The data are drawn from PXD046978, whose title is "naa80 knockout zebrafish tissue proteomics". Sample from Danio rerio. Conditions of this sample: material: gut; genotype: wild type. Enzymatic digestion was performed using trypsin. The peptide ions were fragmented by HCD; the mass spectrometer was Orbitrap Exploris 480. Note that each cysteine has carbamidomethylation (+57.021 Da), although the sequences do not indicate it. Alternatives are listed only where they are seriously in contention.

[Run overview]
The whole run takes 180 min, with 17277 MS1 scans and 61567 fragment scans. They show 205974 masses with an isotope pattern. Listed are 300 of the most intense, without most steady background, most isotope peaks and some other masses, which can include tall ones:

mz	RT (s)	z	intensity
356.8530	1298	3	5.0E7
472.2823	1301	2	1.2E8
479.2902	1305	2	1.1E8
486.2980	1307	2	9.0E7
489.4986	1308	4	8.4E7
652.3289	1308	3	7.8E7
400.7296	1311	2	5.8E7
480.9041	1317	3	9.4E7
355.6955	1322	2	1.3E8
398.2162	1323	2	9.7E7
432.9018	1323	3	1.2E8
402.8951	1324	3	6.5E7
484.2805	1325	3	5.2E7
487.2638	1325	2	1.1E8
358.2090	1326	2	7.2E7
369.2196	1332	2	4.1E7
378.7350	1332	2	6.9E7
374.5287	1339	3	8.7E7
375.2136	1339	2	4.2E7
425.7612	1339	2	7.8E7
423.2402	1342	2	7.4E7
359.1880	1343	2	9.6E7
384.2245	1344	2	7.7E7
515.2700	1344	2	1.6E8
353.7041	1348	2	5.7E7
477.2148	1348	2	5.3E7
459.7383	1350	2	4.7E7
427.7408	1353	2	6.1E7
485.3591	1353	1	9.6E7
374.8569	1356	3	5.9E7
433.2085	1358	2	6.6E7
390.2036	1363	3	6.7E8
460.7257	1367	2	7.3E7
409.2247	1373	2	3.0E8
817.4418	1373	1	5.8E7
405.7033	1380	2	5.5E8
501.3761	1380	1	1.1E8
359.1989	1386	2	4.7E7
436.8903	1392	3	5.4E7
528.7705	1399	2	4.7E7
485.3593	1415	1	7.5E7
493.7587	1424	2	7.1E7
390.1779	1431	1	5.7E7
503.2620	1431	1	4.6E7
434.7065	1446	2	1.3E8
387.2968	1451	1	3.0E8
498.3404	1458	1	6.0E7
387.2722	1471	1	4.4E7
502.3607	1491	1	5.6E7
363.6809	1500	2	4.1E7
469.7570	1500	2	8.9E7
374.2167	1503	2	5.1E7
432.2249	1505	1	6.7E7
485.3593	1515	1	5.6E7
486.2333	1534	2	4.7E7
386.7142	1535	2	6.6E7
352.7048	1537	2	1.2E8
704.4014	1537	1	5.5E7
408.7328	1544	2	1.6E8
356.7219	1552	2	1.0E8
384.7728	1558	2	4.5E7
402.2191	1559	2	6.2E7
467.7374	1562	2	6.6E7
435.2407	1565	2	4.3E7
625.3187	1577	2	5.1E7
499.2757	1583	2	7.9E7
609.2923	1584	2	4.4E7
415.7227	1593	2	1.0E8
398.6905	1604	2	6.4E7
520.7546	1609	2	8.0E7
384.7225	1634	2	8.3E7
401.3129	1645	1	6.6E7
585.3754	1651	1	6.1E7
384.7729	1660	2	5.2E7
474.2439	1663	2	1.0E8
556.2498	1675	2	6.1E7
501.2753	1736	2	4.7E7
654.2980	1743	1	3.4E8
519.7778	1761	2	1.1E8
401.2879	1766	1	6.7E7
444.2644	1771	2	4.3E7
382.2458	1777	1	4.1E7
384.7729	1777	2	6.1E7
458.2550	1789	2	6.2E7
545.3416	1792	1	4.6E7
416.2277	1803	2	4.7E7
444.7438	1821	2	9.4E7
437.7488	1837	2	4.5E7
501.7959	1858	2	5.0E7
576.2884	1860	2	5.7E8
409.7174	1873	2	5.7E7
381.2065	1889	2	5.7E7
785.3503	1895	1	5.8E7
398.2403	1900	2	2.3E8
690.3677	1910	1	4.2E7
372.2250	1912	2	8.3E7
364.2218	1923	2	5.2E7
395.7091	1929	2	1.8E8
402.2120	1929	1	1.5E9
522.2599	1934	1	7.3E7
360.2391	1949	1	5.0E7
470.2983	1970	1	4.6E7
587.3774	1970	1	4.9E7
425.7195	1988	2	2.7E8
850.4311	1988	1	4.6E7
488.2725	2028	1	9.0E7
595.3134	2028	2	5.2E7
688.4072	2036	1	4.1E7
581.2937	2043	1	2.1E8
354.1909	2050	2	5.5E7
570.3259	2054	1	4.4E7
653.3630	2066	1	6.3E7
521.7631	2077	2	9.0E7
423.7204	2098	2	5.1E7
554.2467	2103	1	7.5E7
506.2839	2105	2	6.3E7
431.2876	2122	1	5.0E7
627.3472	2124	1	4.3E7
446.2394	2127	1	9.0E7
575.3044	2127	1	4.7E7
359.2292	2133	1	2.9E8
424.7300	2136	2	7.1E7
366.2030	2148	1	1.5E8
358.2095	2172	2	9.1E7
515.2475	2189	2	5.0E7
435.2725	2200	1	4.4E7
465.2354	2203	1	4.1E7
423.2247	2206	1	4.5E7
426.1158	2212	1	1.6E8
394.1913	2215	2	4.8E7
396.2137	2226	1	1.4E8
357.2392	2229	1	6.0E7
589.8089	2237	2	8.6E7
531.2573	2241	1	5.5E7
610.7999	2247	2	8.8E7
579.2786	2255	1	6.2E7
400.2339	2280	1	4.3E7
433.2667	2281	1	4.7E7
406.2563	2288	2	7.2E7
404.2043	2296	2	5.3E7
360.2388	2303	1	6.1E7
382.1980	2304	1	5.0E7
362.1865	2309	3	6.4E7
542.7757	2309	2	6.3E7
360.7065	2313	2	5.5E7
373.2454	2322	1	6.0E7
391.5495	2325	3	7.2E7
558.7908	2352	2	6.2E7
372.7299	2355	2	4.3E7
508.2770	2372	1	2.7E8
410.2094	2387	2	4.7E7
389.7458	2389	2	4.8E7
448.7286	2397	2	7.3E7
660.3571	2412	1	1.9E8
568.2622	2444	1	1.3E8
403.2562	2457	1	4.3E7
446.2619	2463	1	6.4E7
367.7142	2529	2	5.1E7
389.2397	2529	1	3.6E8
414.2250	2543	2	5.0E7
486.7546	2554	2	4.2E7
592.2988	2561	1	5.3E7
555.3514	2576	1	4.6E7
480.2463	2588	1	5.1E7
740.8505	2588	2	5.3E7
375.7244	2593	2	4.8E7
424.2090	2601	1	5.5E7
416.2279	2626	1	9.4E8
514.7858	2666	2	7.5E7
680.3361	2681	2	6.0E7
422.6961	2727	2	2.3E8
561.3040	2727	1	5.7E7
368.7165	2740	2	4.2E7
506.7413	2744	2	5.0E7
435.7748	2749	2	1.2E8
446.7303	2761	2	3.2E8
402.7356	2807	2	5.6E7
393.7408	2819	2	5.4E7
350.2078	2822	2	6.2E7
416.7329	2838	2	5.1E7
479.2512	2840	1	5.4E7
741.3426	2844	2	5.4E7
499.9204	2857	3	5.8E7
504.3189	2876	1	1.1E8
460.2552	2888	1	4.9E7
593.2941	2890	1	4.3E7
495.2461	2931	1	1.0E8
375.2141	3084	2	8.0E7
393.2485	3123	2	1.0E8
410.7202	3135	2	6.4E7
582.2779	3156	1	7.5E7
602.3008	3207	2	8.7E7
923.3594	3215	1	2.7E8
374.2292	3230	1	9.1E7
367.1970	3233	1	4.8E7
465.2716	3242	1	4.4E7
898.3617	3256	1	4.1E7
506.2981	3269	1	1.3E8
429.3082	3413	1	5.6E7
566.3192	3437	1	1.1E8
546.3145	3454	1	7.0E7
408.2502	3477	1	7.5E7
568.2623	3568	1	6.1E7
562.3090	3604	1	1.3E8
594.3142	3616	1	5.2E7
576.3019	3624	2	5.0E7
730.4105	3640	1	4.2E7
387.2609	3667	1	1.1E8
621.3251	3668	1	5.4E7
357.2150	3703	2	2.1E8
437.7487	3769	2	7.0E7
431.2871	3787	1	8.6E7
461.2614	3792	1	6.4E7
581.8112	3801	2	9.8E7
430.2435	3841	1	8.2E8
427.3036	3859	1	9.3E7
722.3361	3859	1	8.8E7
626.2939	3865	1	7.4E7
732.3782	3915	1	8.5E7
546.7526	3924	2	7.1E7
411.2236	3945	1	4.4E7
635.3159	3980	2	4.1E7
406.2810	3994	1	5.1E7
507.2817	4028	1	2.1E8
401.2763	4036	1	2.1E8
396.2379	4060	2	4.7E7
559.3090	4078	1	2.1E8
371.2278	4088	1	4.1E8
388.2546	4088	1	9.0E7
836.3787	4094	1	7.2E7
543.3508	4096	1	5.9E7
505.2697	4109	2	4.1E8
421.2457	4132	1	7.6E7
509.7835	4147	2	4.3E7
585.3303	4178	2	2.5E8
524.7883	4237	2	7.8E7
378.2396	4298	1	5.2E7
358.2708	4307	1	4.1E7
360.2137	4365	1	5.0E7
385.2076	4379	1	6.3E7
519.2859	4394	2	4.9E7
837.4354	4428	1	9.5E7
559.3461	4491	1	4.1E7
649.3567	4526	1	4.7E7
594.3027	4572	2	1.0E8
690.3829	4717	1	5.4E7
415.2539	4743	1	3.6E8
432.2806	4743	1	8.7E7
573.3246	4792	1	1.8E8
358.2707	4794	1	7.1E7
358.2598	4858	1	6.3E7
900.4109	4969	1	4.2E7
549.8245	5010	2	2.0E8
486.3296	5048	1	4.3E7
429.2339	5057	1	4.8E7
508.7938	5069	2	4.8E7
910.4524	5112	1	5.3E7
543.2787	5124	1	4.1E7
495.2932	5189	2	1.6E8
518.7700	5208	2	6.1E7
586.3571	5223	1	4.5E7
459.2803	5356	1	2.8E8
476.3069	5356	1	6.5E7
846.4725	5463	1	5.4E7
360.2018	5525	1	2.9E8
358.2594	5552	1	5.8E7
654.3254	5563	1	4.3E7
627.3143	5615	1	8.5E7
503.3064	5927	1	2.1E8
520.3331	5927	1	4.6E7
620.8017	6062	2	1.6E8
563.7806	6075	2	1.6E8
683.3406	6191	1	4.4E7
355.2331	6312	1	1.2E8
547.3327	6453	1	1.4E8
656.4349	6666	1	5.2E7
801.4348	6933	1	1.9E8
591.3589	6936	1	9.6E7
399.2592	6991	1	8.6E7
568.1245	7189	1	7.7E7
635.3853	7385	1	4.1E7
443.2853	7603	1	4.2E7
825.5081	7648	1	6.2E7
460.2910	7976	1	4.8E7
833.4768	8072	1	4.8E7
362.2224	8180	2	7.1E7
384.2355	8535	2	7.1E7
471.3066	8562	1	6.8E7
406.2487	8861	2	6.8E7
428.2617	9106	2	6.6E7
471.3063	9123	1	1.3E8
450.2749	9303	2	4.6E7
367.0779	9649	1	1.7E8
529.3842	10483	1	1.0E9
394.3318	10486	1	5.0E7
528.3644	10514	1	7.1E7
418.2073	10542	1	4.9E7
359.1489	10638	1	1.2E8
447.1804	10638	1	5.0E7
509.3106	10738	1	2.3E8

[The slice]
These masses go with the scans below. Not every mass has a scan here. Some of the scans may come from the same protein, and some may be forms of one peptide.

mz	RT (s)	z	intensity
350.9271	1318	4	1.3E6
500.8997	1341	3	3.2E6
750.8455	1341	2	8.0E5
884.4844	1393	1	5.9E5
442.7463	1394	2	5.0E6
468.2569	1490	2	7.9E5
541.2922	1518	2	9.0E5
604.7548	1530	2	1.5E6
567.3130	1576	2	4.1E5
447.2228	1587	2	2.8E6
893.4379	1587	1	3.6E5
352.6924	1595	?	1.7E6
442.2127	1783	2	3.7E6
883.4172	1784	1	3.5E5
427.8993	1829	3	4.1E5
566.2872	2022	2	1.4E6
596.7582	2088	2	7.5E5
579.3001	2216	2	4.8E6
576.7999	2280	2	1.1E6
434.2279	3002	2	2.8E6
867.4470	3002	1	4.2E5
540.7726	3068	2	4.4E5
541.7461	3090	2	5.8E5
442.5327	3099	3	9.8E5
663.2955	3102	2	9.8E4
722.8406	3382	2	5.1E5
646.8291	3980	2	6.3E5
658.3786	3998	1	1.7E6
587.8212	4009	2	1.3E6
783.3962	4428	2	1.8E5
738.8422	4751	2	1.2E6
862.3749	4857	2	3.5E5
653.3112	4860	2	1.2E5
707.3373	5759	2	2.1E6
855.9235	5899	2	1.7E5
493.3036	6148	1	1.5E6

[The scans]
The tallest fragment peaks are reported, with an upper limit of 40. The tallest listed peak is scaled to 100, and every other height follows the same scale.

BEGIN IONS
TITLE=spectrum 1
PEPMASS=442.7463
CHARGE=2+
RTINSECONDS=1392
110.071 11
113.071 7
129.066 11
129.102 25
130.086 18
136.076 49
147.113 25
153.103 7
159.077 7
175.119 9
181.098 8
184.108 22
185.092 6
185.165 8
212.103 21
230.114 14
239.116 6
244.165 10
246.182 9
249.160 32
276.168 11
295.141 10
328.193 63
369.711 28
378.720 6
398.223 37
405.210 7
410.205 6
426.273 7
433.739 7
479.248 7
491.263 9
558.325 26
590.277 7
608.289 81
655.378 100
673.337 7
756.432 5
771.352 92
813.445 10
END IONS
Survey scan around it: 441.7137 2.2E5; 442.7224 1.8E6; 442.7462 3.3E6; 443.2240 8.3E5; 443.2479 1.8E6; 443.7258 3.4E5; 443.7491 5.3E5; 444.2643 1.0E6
Suggested sequence: AGTPNPTVK
Estimated confidence: almost certain
Marked peaks:
ion	m/z
y_1	147.113
y_2	246.182
y_5	558.325
y_6	655.378
y_6^2	328.193
y_7	756.432
y_7^2	378.720
y_8	813.445
b_2	129.066
b_3	230.114
y_1-H2O	129.102
y_1-NH3	130.086
y_4-H2O	426.273
y_7-H2O^2	369.711
y_8-H2O^2	398.223
b_3-H2O	212.103
precursor-H2O^2	433.739
int. GT	159.077
int. TPNP	410.205

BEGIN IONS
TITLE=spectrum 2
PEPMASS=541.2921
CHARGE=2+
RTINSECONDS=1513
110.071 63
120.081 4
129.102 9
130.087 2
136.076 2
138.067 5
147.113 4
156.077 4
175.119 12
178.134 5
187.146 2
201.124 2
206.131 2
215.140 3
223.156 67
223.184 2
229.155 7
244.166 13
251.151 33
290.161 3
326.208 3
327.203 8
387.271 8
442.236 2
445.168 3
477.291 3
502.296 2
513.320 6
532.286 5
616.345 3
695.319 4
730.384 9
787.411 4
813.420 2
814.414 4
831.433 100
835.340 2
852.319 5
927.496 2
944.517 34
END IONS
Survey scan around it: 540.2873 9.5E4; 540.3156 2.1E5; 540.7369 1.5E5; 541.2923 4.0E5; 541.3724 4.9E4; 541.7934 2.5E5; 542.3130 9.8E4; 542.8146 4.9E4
Suggested sequence: HITNNDIVR
Estimated confidence: almost certain
Marked peaks:
ion	m/z
y_1	175.119
y_3	387.271
y_4	502.296
y_5	616.345
y_6	730.384
y_7	831.433
y_8	944.517
b_2	251.151
y_7-H2O	813.420
y_7-NH3	814.414
y_8-NH3	927.496
a_2	223.156
precursor-H2O^2	532.286
int. IT-CO	187.146
int. IT	215.140
int. TNND	445.168
Imm-H	110.071

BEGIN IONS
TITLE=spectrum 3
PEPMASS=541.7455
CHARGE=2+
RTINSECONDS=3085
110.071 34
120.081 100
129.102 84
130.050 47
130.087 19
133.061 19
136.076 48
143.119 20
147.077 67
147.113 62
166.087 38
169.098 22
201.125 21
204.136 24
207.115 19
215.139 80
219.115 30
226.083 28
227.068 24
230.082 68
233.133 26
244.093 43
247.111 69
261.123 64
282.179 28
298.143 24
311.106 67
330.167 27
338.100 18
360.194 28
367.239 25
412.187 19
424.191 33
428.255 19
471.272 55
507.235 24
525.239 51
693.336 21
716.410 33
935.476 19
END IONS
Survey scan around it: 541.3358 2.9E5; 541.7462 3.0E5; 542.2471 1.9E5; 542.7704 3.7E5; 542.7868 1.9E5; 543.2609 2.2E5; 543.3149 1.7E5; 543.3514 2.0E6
Suggested sequence: YM[Oxidation]LTPAENQ
Estimated confidence: almost certain
Marked peaks:
ion	m/z
y_1	147.077
y_2	261.123
b_2	311.106
b_3	424.191
b_4	525.239
b_6	693.336
y_1-NH3	130.050
y_2-NH3	244.093
b_3-CH4SO	360.194
int. PAE	298.143
int. PAEN	412.187
Imm-Y	136.076

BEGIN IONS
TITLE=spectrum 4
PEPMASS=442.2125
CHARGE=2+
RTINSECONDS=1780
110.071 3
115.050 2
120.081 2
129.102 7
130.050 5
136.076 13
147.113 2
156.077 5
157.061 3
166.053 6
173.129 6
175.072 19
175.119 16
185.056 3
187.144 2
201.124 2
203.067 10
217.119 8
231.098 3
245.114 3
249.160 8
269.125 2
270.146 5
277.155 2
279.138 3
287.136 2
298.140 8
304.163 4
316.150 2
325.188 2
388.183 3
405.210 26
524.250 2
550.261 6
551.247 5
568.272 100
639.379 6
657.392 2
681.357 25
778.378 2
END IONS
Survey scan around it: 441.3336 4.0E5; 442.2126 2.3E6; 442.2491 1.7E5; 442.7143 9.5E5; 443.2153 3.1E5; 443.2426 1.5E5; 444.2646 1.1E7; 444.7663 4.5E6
Suggested sequence: DSIYTER
Estimated confidence: almost certain
Marked peaks:
ion	m/z
y_1	175.119
y_2	304.163
y_3	405.210
y_4	568.272
y_5	681.357
b_2	203.067
b_3	316.150
y_2-NH3	287.136
y_3-NH3	388.183
y_4-H2O	550.261
y_4-NH3	551.247
b_2-H2O	185.056
b_3-H2O	298.140
a_2	175.072
int. SI-CO	173.129
int. SI	201.124
int. TE	231.098
int. IY-CO	249.160
int. IY	277.155
Imm-Y	136.076

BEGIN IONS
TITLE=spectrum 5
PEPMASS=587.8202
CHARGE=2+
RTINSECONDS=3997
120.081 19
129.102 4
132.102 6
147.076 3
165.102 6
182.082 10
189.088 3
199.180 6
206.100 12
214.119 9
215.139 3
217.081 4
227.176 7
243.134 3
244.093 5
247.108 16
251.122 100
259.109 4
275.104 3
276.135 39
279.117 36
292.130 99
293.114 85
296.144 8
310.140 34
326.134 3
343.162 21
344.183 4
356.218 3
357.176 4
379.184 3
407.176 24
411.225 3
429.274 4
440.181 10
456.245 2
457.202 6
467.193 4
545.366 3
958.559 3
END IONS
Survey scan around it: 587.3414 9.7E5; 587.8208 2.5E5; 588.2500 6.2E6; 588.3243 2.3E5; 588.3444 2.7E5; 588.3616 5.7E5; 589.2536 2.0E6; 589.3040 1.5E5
Suggested sequence: unknown

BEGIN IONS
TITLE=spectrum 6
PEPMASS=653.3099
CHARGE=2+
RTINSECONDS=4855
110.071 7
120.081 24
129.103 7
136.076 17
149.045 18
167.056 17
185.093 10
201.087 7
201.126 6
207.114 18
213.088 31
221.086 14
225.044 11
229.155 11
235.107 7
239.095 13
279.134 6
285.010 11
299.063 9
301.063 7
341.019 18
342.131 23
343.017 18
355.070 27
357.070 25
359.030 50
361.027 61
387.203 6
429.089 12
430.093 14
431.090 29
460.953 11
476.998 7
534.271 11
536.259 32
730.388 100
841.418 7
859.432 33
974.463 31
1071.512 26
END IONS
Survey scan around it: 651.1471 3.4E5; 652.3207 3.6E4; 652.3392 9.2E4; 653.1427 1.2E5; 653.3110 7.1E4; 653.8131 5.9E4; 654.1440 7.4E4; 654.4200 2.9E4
Suggested sequence: FSPDEPVFRPD
Estimated confidence: almost certain
Marked peaks:
ion	m/z
y_3	387.203
y_4	534.271
y_6	730.388
y_7	859.432
y_8	974.463
y_9	1071.512
y_9^2	536.259
b_2	235.107
y_2-H2O	213.088
y_7-H2O	841.418
a_2	207.114
int. SP	185.093
int. PDE	342.131
Imm-F	120.081

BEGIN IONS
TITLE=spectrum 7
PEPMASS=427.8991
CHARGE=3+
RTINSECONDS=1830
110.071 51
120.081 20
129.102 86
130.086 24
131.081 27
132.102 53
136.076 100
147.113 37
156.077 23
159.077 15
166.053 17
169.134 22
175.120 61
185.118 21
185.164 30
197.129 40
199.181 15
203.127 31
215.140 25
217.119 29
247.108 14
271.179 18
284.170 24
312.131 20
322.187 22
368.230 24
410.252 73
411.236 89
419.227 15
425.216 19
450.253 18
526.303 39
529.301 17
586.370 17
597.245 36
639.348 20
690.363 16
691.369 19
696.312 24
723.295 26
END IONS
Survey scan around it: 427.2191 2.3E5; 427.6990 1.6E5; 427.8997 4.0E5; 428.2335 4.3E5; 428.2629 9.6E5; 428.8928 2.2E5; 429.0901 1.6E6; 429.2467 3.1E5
Suggested sequence: VLENNSVLEHK
Estimated confidence: highly likely
Marked peaks:
ion	m/z
y_1	147.113
y_2	284.170
y_4	526.303
y_1-H2O	129.102
y_1-NH3	130.086
a_2	185.164
Imm-H	110.071

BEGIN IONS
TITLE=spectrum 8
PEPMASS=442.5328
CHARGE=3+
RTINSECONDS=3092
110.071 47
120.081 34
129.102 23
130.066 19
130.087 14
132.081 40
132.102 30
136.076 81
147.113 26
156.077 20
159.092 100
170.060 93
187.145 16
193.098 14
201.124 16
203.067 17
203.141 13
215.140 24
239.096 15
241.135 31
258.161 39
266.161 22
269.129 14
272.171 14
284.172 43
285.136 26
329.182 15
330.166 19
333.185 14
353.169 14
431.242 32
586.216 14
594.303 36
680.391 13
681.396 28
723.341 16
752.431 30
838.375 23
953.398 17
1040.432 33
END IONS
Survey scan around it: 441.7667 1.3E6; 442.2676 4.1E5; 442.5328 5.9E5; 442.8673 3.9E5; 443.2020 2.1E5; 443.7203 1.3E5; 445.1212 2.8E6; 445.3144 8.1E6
Suggested sequence: WVSDDEYFHK
Estimated confidence: almost certain
Marked peaks:
ion	m/z
y_1	147.113
y_2	284.172
y_3	431.242
y_4	594.303
y_5	723.341
y_6	838.375
y_7	953.398
y_8	1040.432
y_1-H2O	129.102
y_1-NH3	130.087
y_2-H2O	266.161
y_5-H2O^2	353.169
a_2	258.161
int. SD	203.067
int. FH	285.136
Imm-H	110.071
Imm-F	120.081
Imm-Y	136.076
Imm-W	159.092

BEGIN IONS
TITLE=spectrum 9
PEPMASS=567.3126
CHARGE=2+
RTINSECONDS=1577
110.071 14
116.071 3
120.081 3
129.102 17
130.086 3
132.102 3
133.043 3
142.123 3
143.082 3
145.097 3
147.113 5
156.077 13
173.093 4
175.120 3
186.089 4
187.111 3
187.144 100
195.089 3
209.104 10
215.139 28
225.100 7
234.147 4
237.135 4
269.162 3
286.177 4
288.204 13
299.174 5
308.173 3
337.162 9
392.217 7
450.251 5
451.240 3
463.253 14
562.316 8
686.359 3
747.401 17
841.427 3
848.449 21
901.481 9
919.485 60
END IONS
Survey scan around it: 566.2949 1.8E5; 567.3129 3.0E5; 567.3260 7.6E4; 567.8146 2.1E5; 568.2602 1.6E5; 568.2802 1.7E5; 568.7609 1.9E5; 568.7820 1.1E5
Suggested sequence: TIATGQVAGTSK
Estimated confidence: almost certain
Marked peaks:
ion	m/z
y_1	147.113
y_2	234.147
y_4	392.217
y_5	463.253
y_6	562.316
y_8	747.401
y_9	848.449
y_10	919.485
b_2	215.139
b_3	286.177
y_1-H2O	129.102
y_1-NH3	130.086
y_10-H2O	901.481
y_10-H2O^2	451.240
a_2	187.144
int. AT-CO	145.097
int. AT	173.093
int. GQ	186.089
int. QVA	299.174

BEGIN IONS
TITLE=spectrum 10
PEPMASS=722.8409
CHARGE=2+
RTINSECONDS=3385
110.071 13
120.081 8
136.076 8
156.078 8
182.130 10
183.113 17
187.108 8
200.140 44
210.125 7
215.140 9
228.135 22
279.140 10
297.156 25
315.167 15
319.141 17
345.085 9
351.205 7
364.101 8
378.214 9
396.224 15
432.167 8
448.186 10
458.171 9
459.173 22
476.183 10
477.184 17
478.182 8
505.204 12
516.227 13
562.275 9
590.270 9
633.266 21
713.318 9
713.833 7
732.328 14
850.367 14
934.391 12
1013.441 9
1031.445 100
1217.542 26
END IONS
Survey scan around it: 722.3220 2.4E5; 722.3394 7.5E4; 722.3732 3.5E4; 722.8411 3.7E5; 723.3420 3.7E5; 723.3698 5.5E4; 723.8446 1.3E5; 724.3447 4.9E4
Suggested sequence: QVSVPSDVGAGEHY
Estimated confidence: almost certain
Marked peaks:
ion	m/z
y_2	319.141
y_3	448.186
y_4	505.204
y_6	633.266
y_7	732.328
y_9	934.391
y_10	1031.445
y_10^2	516.227
y_12	1217.542
b_2	228.135
b_3	315.167
y_10-H2O	1013.441
b_2-H2O	210.125
b_3-H2O	297.156
b_4-H2O	396.224
a_2	200.140
precursor-H2O^2	713.833
int. VS	187.108
Imm-H	110.071
Imm-Y	136.076

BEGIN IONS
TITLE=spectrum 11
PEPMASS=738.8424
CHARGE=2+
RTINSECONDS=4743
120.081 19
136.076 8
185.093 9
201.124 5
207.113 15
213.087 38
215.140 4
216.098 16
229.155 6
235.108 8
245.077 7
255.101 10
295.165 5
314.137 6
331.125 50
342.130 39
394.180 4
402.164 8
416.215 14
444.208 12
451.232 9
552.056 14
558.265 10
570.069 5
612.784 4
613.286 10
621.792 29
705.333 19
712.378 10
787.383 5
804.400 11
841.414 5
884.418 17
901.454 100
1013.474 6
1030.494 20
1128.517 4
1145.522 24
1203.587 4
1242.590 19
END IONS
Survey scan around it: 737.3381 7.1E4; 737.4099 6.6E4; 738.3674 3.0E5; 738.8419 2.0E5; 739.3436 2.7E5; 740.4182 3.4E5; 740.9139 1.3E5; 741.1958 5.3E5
Relative to scan 6, this peptide measures about 171.07 Da heavier. Shared peaks include that scan's b_2. Moved by the same mass: that scan's y_3 to 558.265 (y_5 here), y_4 to 705.333 (y_6 here), y_6 to 901.454 (y_8 here), y_7 to 1030.494 (y_9 here), y_8 to 1145.522 (y_10 here).
Suggested sequence: FSPDEPVFRPDGN
Estimated confidence: almost certain
Marked peaks:
ion	m/z
y_4	402.164
y_5	558.265
y_6	705.333
y_7	804.400
y_8	901.454
y_8^2	451.232
y_9	1030.494
y_10	1145.522
y_11	1242.590
y_11^2	621.792
b_2	235.108
y_7-NH3	787.383
y_9-NH3	1013.474
y_11-H2O^2	612.784
y_11-NH3^2	613.286
a_2	207.113
int. SP	185.093
int. PD	213.087
int. DE	245.077
int. PDE	342.130
int. PVFRPD	712.378
Imm-F	120.081

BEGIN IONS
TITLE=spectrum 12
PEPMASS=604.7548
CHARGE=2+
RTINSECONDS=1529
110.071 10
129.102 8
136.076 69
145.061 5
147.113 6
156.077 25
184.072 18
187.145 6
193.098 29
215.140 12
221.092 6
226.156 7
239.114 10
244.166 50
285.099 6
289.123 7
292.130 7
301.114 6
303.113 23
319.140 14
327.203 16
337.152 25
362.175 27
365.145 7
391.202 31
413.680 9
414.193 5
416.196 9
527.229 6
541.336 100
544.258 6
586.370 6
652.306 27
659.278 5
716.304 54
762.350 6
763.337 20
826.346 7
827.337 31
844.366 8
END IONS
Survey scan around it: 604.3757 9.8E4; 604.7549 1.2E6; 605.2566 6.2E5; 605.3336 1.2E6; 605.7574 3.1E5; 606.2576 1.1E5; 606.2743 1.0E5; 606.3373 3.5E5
Suggested sequence: GSGYQGDQIM[Oxidation]H
Estimated confidence: almost certain
Marked peaks:
ion	m/z
y_1	156.077
y_2	303.113
y_3	416.196
y_4	544.258
y_5	659.278
y_6	716.304
y_7	844.366
b_2	145.061
b_4	365.145
y_2-CH4SO	239.114
y_2-H2O	285.099
y_4-NH3	527.229
y_6-CH4SO	652.306
y_7-H2O	826.346
y_7-NH3	827.337
y_7-H2O^2	413.680
b_3-H2O	184.072
a_4	337.152
int. GY-CO	193.098
int. GY	221.092
int. YQ	292.130
int. QGD	301.114
Imm-H	110.071
Imm-Y	136.076

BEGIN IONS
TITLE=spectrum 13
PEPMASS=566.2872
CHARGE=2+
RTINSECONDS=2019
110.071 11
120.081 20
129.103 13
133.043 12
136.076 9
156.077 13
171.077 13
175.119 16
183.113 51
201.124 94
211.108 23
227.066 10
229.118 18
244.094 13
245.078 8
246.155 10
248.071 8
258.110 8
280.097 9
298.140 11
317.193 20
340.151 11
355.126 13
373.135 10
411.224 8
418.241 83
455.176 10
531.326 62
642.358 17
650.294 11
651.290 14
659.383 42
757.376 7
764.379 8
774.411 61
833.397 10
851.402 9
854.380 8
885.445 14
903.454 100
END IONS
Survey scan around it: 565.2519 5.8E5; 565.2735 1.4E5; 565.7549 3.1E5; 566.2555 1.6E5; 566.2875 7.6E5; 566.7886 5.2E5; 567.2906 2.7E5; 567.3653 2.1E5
Suggested sequence: EVEDQITAAR
Estimated confidence: almost certain
Marked peaks:
ion	m/z
y_1	175.119
y_2	246.155
y_3	317.193
y_4	418.241
y_5	531.326
y_6	659.383
y_7	774.411
y_8	903.454
b_2	229.118
y_6-NH3	642.358
y_8-H2O	885.445
b_2-H2O	211.108
b_3-H2O	340.151
b_4-H2O	455.176
a_2	201.124
int. ED-H2O	227.066
int. DQ	244.094
int. ED	245.078
int. EDQ-H2O	355.126
int. EDQ	373.135

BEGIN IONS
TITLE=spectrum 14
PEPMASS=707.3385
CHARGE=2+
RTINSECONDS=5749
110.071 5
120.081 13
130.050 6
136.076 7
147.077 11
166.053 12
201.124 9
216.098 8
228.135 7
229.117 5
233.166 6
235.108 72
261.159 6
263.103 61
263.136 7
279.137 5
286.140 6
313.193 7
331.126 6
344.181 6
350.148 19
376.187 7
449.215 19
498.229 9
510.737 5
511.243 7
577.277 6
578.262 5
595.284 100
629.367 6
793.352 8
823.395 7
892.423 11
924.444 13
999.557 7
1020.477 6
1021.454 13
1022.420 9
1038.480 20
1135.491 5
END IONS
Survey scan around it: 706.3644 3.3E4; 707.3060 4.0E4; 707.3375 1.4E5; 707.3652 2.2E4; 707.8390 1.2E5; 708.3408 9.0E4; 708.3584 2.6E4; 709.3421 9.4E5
Suggested sequence: DFINTDIPHDVQ
Estimated confidence: almost certain
Marked peaks:
ion	m/z
y_1	147.077
y_4	498.229
y_5	595.284
y_7	823.395
y_8	924.444
y_9	1038.480
b_2	263.103
b_3	376.187
y_1-NH3	130.050
y_2-H2O	228.135
y_2-NH3	229.117
y_5-H2O	577.277
y_5-NH3	578.262
y_9-H2O	1020.477
y_9-NH3	1021.454
y_9-H2O^2	510.737
a_2	235.108
int. NT	216.098
int. FI-CO	233.166
int. FI	261.159
int. NTD	331.126
int. PHD	350.148
int. PHDV	449.215
Imm-H	110.071
Imm-F	120.081

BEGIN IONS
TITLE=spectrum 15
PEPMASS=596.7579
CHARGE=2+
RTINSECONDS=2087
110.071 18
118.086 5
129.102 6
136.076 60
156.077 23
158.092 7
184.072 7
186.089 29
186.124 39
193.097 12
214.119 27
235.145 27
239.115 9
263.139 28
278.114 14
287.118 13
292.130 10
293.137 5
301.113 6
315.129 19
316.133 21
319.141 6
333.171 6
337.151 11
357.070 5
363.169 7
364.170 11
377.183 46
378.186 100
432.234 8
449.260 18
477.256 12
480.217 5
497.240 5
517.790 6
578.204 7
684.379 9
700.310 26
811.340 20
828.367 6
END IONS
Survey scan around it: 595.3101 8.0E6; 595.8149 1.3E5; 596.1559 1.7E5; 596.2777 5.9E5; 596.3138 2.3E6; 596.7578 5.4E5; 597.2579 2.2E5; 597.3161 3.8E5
Relative to scan 12, this peptide measures about 15.99 Da lighter. Shared peaks include that scan's y_1. Shifted by that mass: that scan's y_2 to 287.118, y_6 to 700.310, y_7 to 828.367.
Suggested sequence: GSGYQGDQIMH
Estimated confidence: highly likely
Marked peaks:
ion	m/z
y_1	156.077
y_2	287.118
y_6	700.310
y_7	828.367
y_7-NH3	811.340
b_3-H2O	184.072
int. QGD	301.113
Imm-H	110.071
Imm-Y	136.076

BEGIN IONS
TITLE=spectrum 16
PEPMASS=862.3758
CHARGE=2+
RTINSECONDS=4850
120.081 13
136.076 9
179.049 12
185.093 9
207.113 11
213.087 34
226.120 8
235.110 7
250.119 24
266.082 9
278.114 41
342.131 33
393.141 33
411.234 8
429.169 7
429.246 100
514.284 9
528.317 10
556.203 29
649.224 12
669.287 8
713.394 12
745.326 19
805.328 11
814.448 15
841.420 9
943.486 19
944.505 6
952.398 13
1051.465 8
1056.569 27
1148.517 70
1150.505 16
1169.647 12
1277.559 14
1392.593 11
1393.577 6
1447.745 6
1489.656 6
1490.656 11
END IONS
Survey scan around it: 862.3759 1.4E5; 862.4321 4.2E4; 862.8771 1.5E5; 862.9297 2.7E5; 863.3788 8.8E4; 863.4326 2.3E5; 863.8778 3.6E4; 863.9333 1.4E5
Against scan 11, this peptide measures about 247.07 Da heavier. Recurring here: that scan's b_2. Shifted by that mass: scan 11's y_4 to 649.224 (y_6 here), y_5 to 805.328 (y_7 here), y_6 to 952.398 (y_8 here), y_7 to 1051.465 (y_9 here), y_8 to 1148.517 (y_10 here).
Suggested sequence: FSPDEPVFRPDGNSC
Estimated confidence: almost certain
Marked peaks:
ion	m/z
y_1	179.049
y_2	266.082
y_6	649.224
y_7	805.328
y_8	952.398
y_9	1051.465
y_10	1148.517
y_11	1277.559
y_12	1392.593
y_13	1489.656
y_13^2	745.326
b_2	235.110
a_2	207.113
int. PDE	342.131
Imm-F	120.081
y_13+i	1490.656

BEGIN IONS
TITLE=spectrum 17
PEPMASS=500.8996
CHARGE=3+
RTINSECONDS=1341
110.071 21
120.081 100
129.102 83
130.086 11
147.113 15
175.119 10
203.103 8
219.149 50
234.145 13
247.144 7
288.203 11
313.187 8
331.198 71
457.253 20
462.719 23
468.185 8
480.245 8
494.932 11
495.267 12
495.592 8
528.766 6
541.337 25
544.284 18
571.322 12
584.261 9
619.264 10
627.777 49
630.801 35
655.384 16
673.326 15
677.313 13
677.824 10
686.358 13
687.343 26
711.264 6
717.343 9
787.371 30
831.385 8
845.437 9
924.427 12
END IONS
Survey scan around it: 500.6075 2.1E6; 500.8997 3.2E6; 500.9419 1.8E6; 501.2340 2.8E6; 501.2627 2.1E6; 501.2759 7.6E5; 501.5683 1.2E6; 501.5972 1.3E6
Suggested sequence: FVSNEHNESPGQR
Estimated confidence: almost certain
Marked peaks:
ion	m/z
y_1	175.119
y_4	457.253
y_5	544.284
y_6	673.326
y_7	787.371
y_8	924.427
y_8^2	462.719
y_10^2	584.261
y_11^2	627.777
y_12^2	677.313
b_2	247.144
y_11-NH3^2	619.264
a_2	219.149
int. SNEH	468.185
Imm-H	110.071
Imm-F	120.081

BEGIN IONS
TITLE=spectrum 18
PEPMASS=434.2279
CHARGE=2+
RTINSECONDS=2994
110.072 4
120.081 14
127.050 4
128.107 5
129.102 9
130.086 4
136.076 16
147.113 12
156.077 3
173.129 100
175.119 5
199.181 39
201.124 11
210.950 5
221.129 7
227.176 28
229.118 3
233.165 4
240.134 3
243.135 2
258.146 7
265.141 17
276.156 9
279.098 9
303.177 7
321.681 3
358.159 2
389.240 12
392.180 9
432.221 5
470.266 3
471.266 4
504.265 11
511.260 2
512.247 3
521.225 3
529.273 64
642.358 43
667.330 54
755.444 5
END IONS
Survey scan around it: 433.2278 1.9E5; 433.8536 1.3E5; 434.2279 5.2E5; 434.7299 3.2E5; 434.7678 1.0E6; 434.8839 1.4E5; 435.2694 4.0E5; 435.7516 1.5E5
Suggested sequence: SIYDLEK
Estimated confidence: almost certain
Marked peaks:
ion	m/z
y_1	147.113
y_2	276.156
y_3	389.240
y_4	504.265
y_5	667.330
b_2	201.124
y_1-H2O	129.102
y_1-NH3	130.086
y_2-H2O	258.146
a_2	173.129
int. DL	229.118
int. LE	243.135
int. YD	279.098
int. DLE	358.159
int. IYD	392.180
int. YDLE	521.225
Imm-Y	136.076

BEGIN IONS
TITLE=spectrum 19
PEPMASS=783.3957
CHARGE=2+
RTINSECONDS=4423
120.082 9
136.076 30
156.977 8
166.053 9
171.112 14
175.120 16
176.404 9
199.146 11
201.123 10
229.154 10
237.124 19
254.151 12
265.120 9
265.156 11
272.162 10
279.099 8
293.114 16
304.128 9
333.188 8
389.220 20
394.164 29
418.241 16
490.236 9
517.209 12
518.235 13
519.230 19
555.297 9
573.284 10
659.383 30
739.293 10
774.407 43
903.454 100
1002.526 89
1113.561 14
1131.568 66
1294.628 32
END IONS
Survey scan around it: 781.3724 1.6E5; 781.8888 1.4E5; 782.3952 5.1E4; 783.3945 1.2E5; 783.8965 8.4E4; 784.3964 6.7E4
Relative to scan 13, this peptide measures about 434.22 Da heavier. Recurring here: that scan's y_1, y_4, y_6, y_7 and y_8.
Suggested sequence: LGTYEVEDQITAAR
Estimated confidence: almost certain
Marked peaks:
ion	m/z
y_1	175.120
y_4	418.241
y_6	659.383
y_7	774.407
y_8	903.454
y_9	1002.526
y_10	1131.568
y_11	1294.628
b_2	171.112
b_3	272.162
y_10-H2O	1113.561
b_3-H2O	254.151
int. TY-CO	237.124
int. TY	265.120
int. YE	293.114
int. TYE	394.164
Imm-Y	136.076

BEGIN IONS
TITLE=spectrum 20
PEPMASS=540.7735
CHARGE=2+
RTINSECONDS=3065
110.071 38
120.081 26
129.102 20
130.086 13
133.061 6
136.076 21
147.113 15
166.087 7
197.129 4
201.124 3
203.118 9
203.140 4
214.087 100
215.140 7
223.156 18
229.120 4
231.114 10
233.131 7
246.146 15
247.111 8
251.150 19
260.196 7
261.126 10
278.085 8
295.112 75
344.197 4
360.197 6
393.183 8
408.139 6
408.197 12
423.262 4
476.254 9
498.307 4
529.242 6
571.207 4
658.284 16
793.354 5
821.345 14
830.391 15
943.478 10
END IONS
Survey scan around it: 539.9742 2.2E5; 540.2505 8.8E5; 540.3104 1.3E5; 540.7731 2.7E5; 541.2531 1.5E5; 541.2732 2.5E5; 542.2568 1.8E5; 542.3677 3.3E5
Suggested sequence: HLYDEYLK
Estimated confidence: almost certain
Marked peaks:
ion	m/z
y_1	147.113
y_2	260.196
y_3	423.262
y_6	830.391
y_7	943.478
b_2	251.150
b_4	529.242
b_5	658.284
b_6	821.345
y_1-H2O	129.102
y_1-NH3	130.086
a_2	223.156
a_6	793.354
int. YDE	408.139
int. YDEY	571.207
Imm-H	110.071
Imm-Y	136.076

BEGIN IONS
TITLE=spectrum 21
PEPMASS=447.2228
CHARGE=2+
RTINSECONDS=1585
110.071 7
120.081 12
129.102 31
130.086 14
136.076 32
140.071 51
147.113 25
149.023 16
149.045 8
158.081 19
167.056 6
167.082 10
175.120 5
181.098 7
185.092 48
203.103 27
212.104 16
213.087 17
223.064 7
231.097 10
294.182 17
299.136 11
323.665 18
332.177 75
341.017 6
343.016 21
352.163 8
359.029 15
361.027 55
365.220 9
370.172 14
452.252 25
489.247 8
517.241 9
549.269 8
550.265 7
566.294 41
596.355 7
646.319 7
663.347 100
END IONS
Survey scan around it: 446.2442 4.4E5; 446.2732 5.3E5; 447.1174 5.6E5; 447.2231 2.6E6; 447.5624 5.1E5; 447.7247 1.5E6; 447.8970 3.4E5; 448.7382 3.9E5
Suggested sequence: ETPNSAFK
Estimated confidence: almost certain
Marked peaks:
ion	m/z
y_1	147.113
y_2	294.182
y_3	365.220
y_4	452.252
y_5	566.294
y_6	663.347
y_6^2	332.177
b_2	231.097
y_1-H2O	129.102
y_1-NH3	130.086
y_5-NH3	549.269
y_6-NH3	646.319
y_6-NH3^2	323.665
b_2-H2O	213.087
a_2	203.103
int. PN	212.104
int. PNS	299.136
int. PNSA	370.172
int. PNSAF	517.241
Imm-F	120.081

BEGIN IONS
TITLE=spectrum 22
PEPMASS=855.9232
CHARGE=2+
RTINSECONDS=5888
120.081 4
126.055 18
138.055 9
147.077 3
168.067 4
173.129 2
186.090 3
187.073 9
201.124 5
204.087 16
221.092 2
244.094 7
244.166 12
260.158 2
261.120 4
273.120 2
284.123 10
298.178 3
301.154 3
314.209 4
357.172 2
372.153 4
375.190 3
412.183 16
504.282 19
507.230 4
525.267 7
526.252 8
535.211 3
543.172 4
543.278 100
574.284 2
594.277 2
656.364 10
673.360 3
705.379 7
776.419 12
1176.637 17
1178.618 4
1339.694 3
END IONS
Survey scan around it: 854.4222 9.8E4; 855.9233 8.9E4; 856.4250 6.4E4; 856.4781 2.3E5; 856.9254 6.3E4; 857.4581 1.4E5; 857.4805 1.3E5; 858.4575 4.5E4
Suggested sequence: GEGQYPETVFVPYPK
Estimated confidence: highly likely
Marked peaks:
ion	m/z
y_2	244.166
y_4	504.282
y_10	1176.637
y_11	1339.694
b_2	187.073
b_3	244.094
b_4	372.153
b_5	535.211
int. PETVFV	673.360
Imm-F	120.081

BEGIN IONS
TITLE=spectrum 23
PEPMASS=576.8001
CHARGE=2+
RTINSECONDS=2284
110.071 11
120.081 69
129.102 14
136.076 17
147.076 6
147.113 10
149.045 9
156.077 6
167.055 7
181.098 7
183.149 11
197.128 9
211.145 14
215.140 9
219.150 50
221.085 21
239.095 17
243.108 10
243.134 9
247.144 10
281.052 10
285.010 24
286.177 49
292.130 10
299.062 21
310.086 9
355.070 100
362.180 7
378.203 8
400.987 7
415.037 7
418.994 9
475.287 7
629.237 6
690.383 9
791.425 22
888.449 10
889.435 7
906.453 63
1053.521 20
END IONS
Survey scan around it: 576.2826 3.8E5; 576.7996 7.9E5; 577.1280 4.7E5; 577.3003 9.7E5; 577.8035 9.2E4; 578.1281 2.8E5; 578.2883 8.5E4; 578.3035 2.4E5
Suggested sequence: VFDTNTNTIK
Estimated confidence: almost certain
Marked peaks:
ion	m/z
y_1	147.113
y_4	475.287
y_6	690.383
y_7	791.425
y_8	906.453
y_9	1053.521
b_2	247.144
y_1-H2O	129.102
y_8-H2O	888.449
a_2	219.150
Imm-F	120.081

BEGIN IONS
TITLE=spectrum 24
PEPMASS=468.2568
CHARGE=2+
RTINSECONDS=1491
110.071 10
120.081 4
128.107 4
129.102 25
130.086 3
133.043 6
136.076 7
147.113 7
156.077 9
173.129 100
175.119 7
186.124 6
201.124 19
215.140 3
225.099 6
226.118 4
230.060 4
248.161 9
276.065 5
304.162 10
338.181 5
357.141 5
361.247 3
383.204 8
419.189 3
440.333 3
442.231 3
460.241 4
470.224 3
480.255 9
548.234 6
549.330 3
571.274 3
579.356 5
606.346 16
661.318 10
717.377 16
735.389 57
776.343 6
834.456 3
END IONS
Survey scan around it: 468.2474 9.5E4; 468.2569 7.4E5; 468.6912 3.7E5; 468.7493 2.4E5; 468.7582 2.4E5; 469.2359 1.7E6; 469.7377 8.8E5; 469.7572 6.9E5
Suggested sequence: TVEGSTLTK
Estimated confidence: almost certain
Marked peaks:
ion	m/z
y_1	147.113
y_2	248.161
y_3	361.247
y_5	549.330
y_6	606.346
y_7	735.389
y_8	834.456
b_2	201.124
y_1-H2O	129.102
y_1-NH3	130.086
y_7-H2O	717.377
a_2	173.129
int. TL	215.140

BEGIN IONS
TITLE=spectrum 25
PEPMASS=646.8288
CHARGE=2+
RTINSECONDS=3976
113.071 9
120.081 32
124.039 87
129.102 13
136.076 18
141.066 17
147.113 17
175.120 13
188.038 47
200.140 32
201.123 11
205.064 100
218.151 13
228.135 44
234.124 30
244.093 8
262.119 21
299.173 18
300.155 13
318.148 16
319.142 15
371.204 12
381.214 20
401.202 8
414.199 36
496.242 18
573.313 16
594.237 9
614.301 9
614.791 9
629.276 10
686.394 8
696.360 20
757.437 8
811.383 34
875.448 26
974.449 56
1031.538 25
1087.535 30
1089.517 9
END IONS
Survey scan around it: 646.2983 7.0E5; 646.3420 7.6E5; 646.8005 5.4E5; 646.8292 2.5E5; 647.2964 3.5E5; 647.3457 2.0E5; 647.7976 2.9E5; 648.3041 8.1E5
Suggested sequence: NFGVGNESLEVK
Estimated confidence: highly likely
Marked peaks:
ion	m/z
y_1	147.113
y_8	875.448
y_10	1031.538
b_2	262.119
b_3	319.142
y_1-H2O	129.102
y_7-NH3^2	401.202
a_2	234.124
Imm-F	120.081

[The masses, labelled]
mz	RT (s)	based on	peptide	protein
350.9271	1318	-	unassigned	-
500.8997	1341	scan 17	FVSNEHNESPGQR	dpp4
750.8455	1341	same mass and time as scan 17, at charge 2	FVSNEHNESPGQR	dpp4
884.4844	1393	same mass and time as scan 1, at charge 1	AGTPNPTVK	dpp4
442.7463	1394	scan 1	AGTPNPTVK	dpp4
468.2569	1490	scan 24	TVEGSTLTK	eml2
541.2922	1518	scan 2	HITNNDIVR	eml2
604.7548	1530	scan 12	GSGYQGDQIM[Oxidation]H	dpp4
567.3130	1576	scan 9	TIATGQVAGTSK	eml2
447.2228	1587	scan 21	ETPNSAFK	dpp4
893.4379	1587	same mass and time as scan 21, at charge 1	ETPNSAFK	dpp4
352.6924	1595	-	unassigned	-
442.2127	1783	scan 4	DSIYTER	dpp4
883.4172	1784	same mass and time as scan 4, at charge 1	DSIYTER	dpp4
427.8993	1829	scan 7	VLENNSVLEHK	dpp4
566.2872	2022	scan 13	EVEDQITAAR	dpp4
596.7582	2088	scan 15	GSGYQGDQIMH	dpp4
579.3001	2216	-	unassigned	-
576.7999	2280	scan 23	VFDTNTNTIK	dpp4
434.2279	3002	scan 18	SIYDLEK	dpp4
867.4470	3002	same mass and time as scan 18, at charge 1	SIYDLEK	dpp4
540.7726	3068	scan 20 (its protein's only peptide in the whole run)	HLYDEYLK	abcd3a (rests on one peptide)
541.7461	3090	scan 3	YM[Oxidation]LTPAENQ	dpp4
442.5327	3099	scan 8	WVSDDEYFHK	dpp4
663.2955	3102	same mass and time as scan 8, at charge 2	WVSDDEYFHK	dpp4
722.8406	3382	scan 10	QVSVPSDVGAGEHY	dpp4
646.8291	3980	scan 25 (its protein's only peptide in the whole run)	NFGVGNESLEVK	cyp2ad3 (rests on one peptide)
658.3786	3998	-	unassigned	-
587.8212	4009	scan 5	unassigned	-
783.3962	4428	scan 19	LGTYEVEDQITAAR	dpp4
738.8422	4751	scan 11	FSPDEPVFRPDGN	dpp4
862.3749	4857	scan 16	FSPDEPVFRPDGNSC	dpp4
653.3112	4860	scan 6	FSPDEPVFRPD	dpp4
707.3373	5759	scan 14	DFINTDIPHDVQ	dpp4
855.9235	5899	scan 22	GEGQYPETVFVPYPK	dpp4
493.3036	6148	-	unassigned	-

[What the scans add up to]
- Scans 1, 3, 4, 6, 7, 8, 10, 11, 12, 13, 14, 15, 16, 17, 18, 19, 21, 22 and 23: 18 peptides of Acta1 protein (dpp4, B5DDZ4). These scans cover residues 58-67, 128-134, 136-147, 170-177, 236-259, 262-285, 340-354, 398-410, 474-484, 563-573, 579-592 and 644-659 of its 742 residues.
- Scans 2, 9 and 24: 3 peptides of Echinoderm microtubule-associated protein-like 2 (eml2, Q4KMH7). These scans cover residues 275-286, 389-397 and 696-704 of its 805 residues.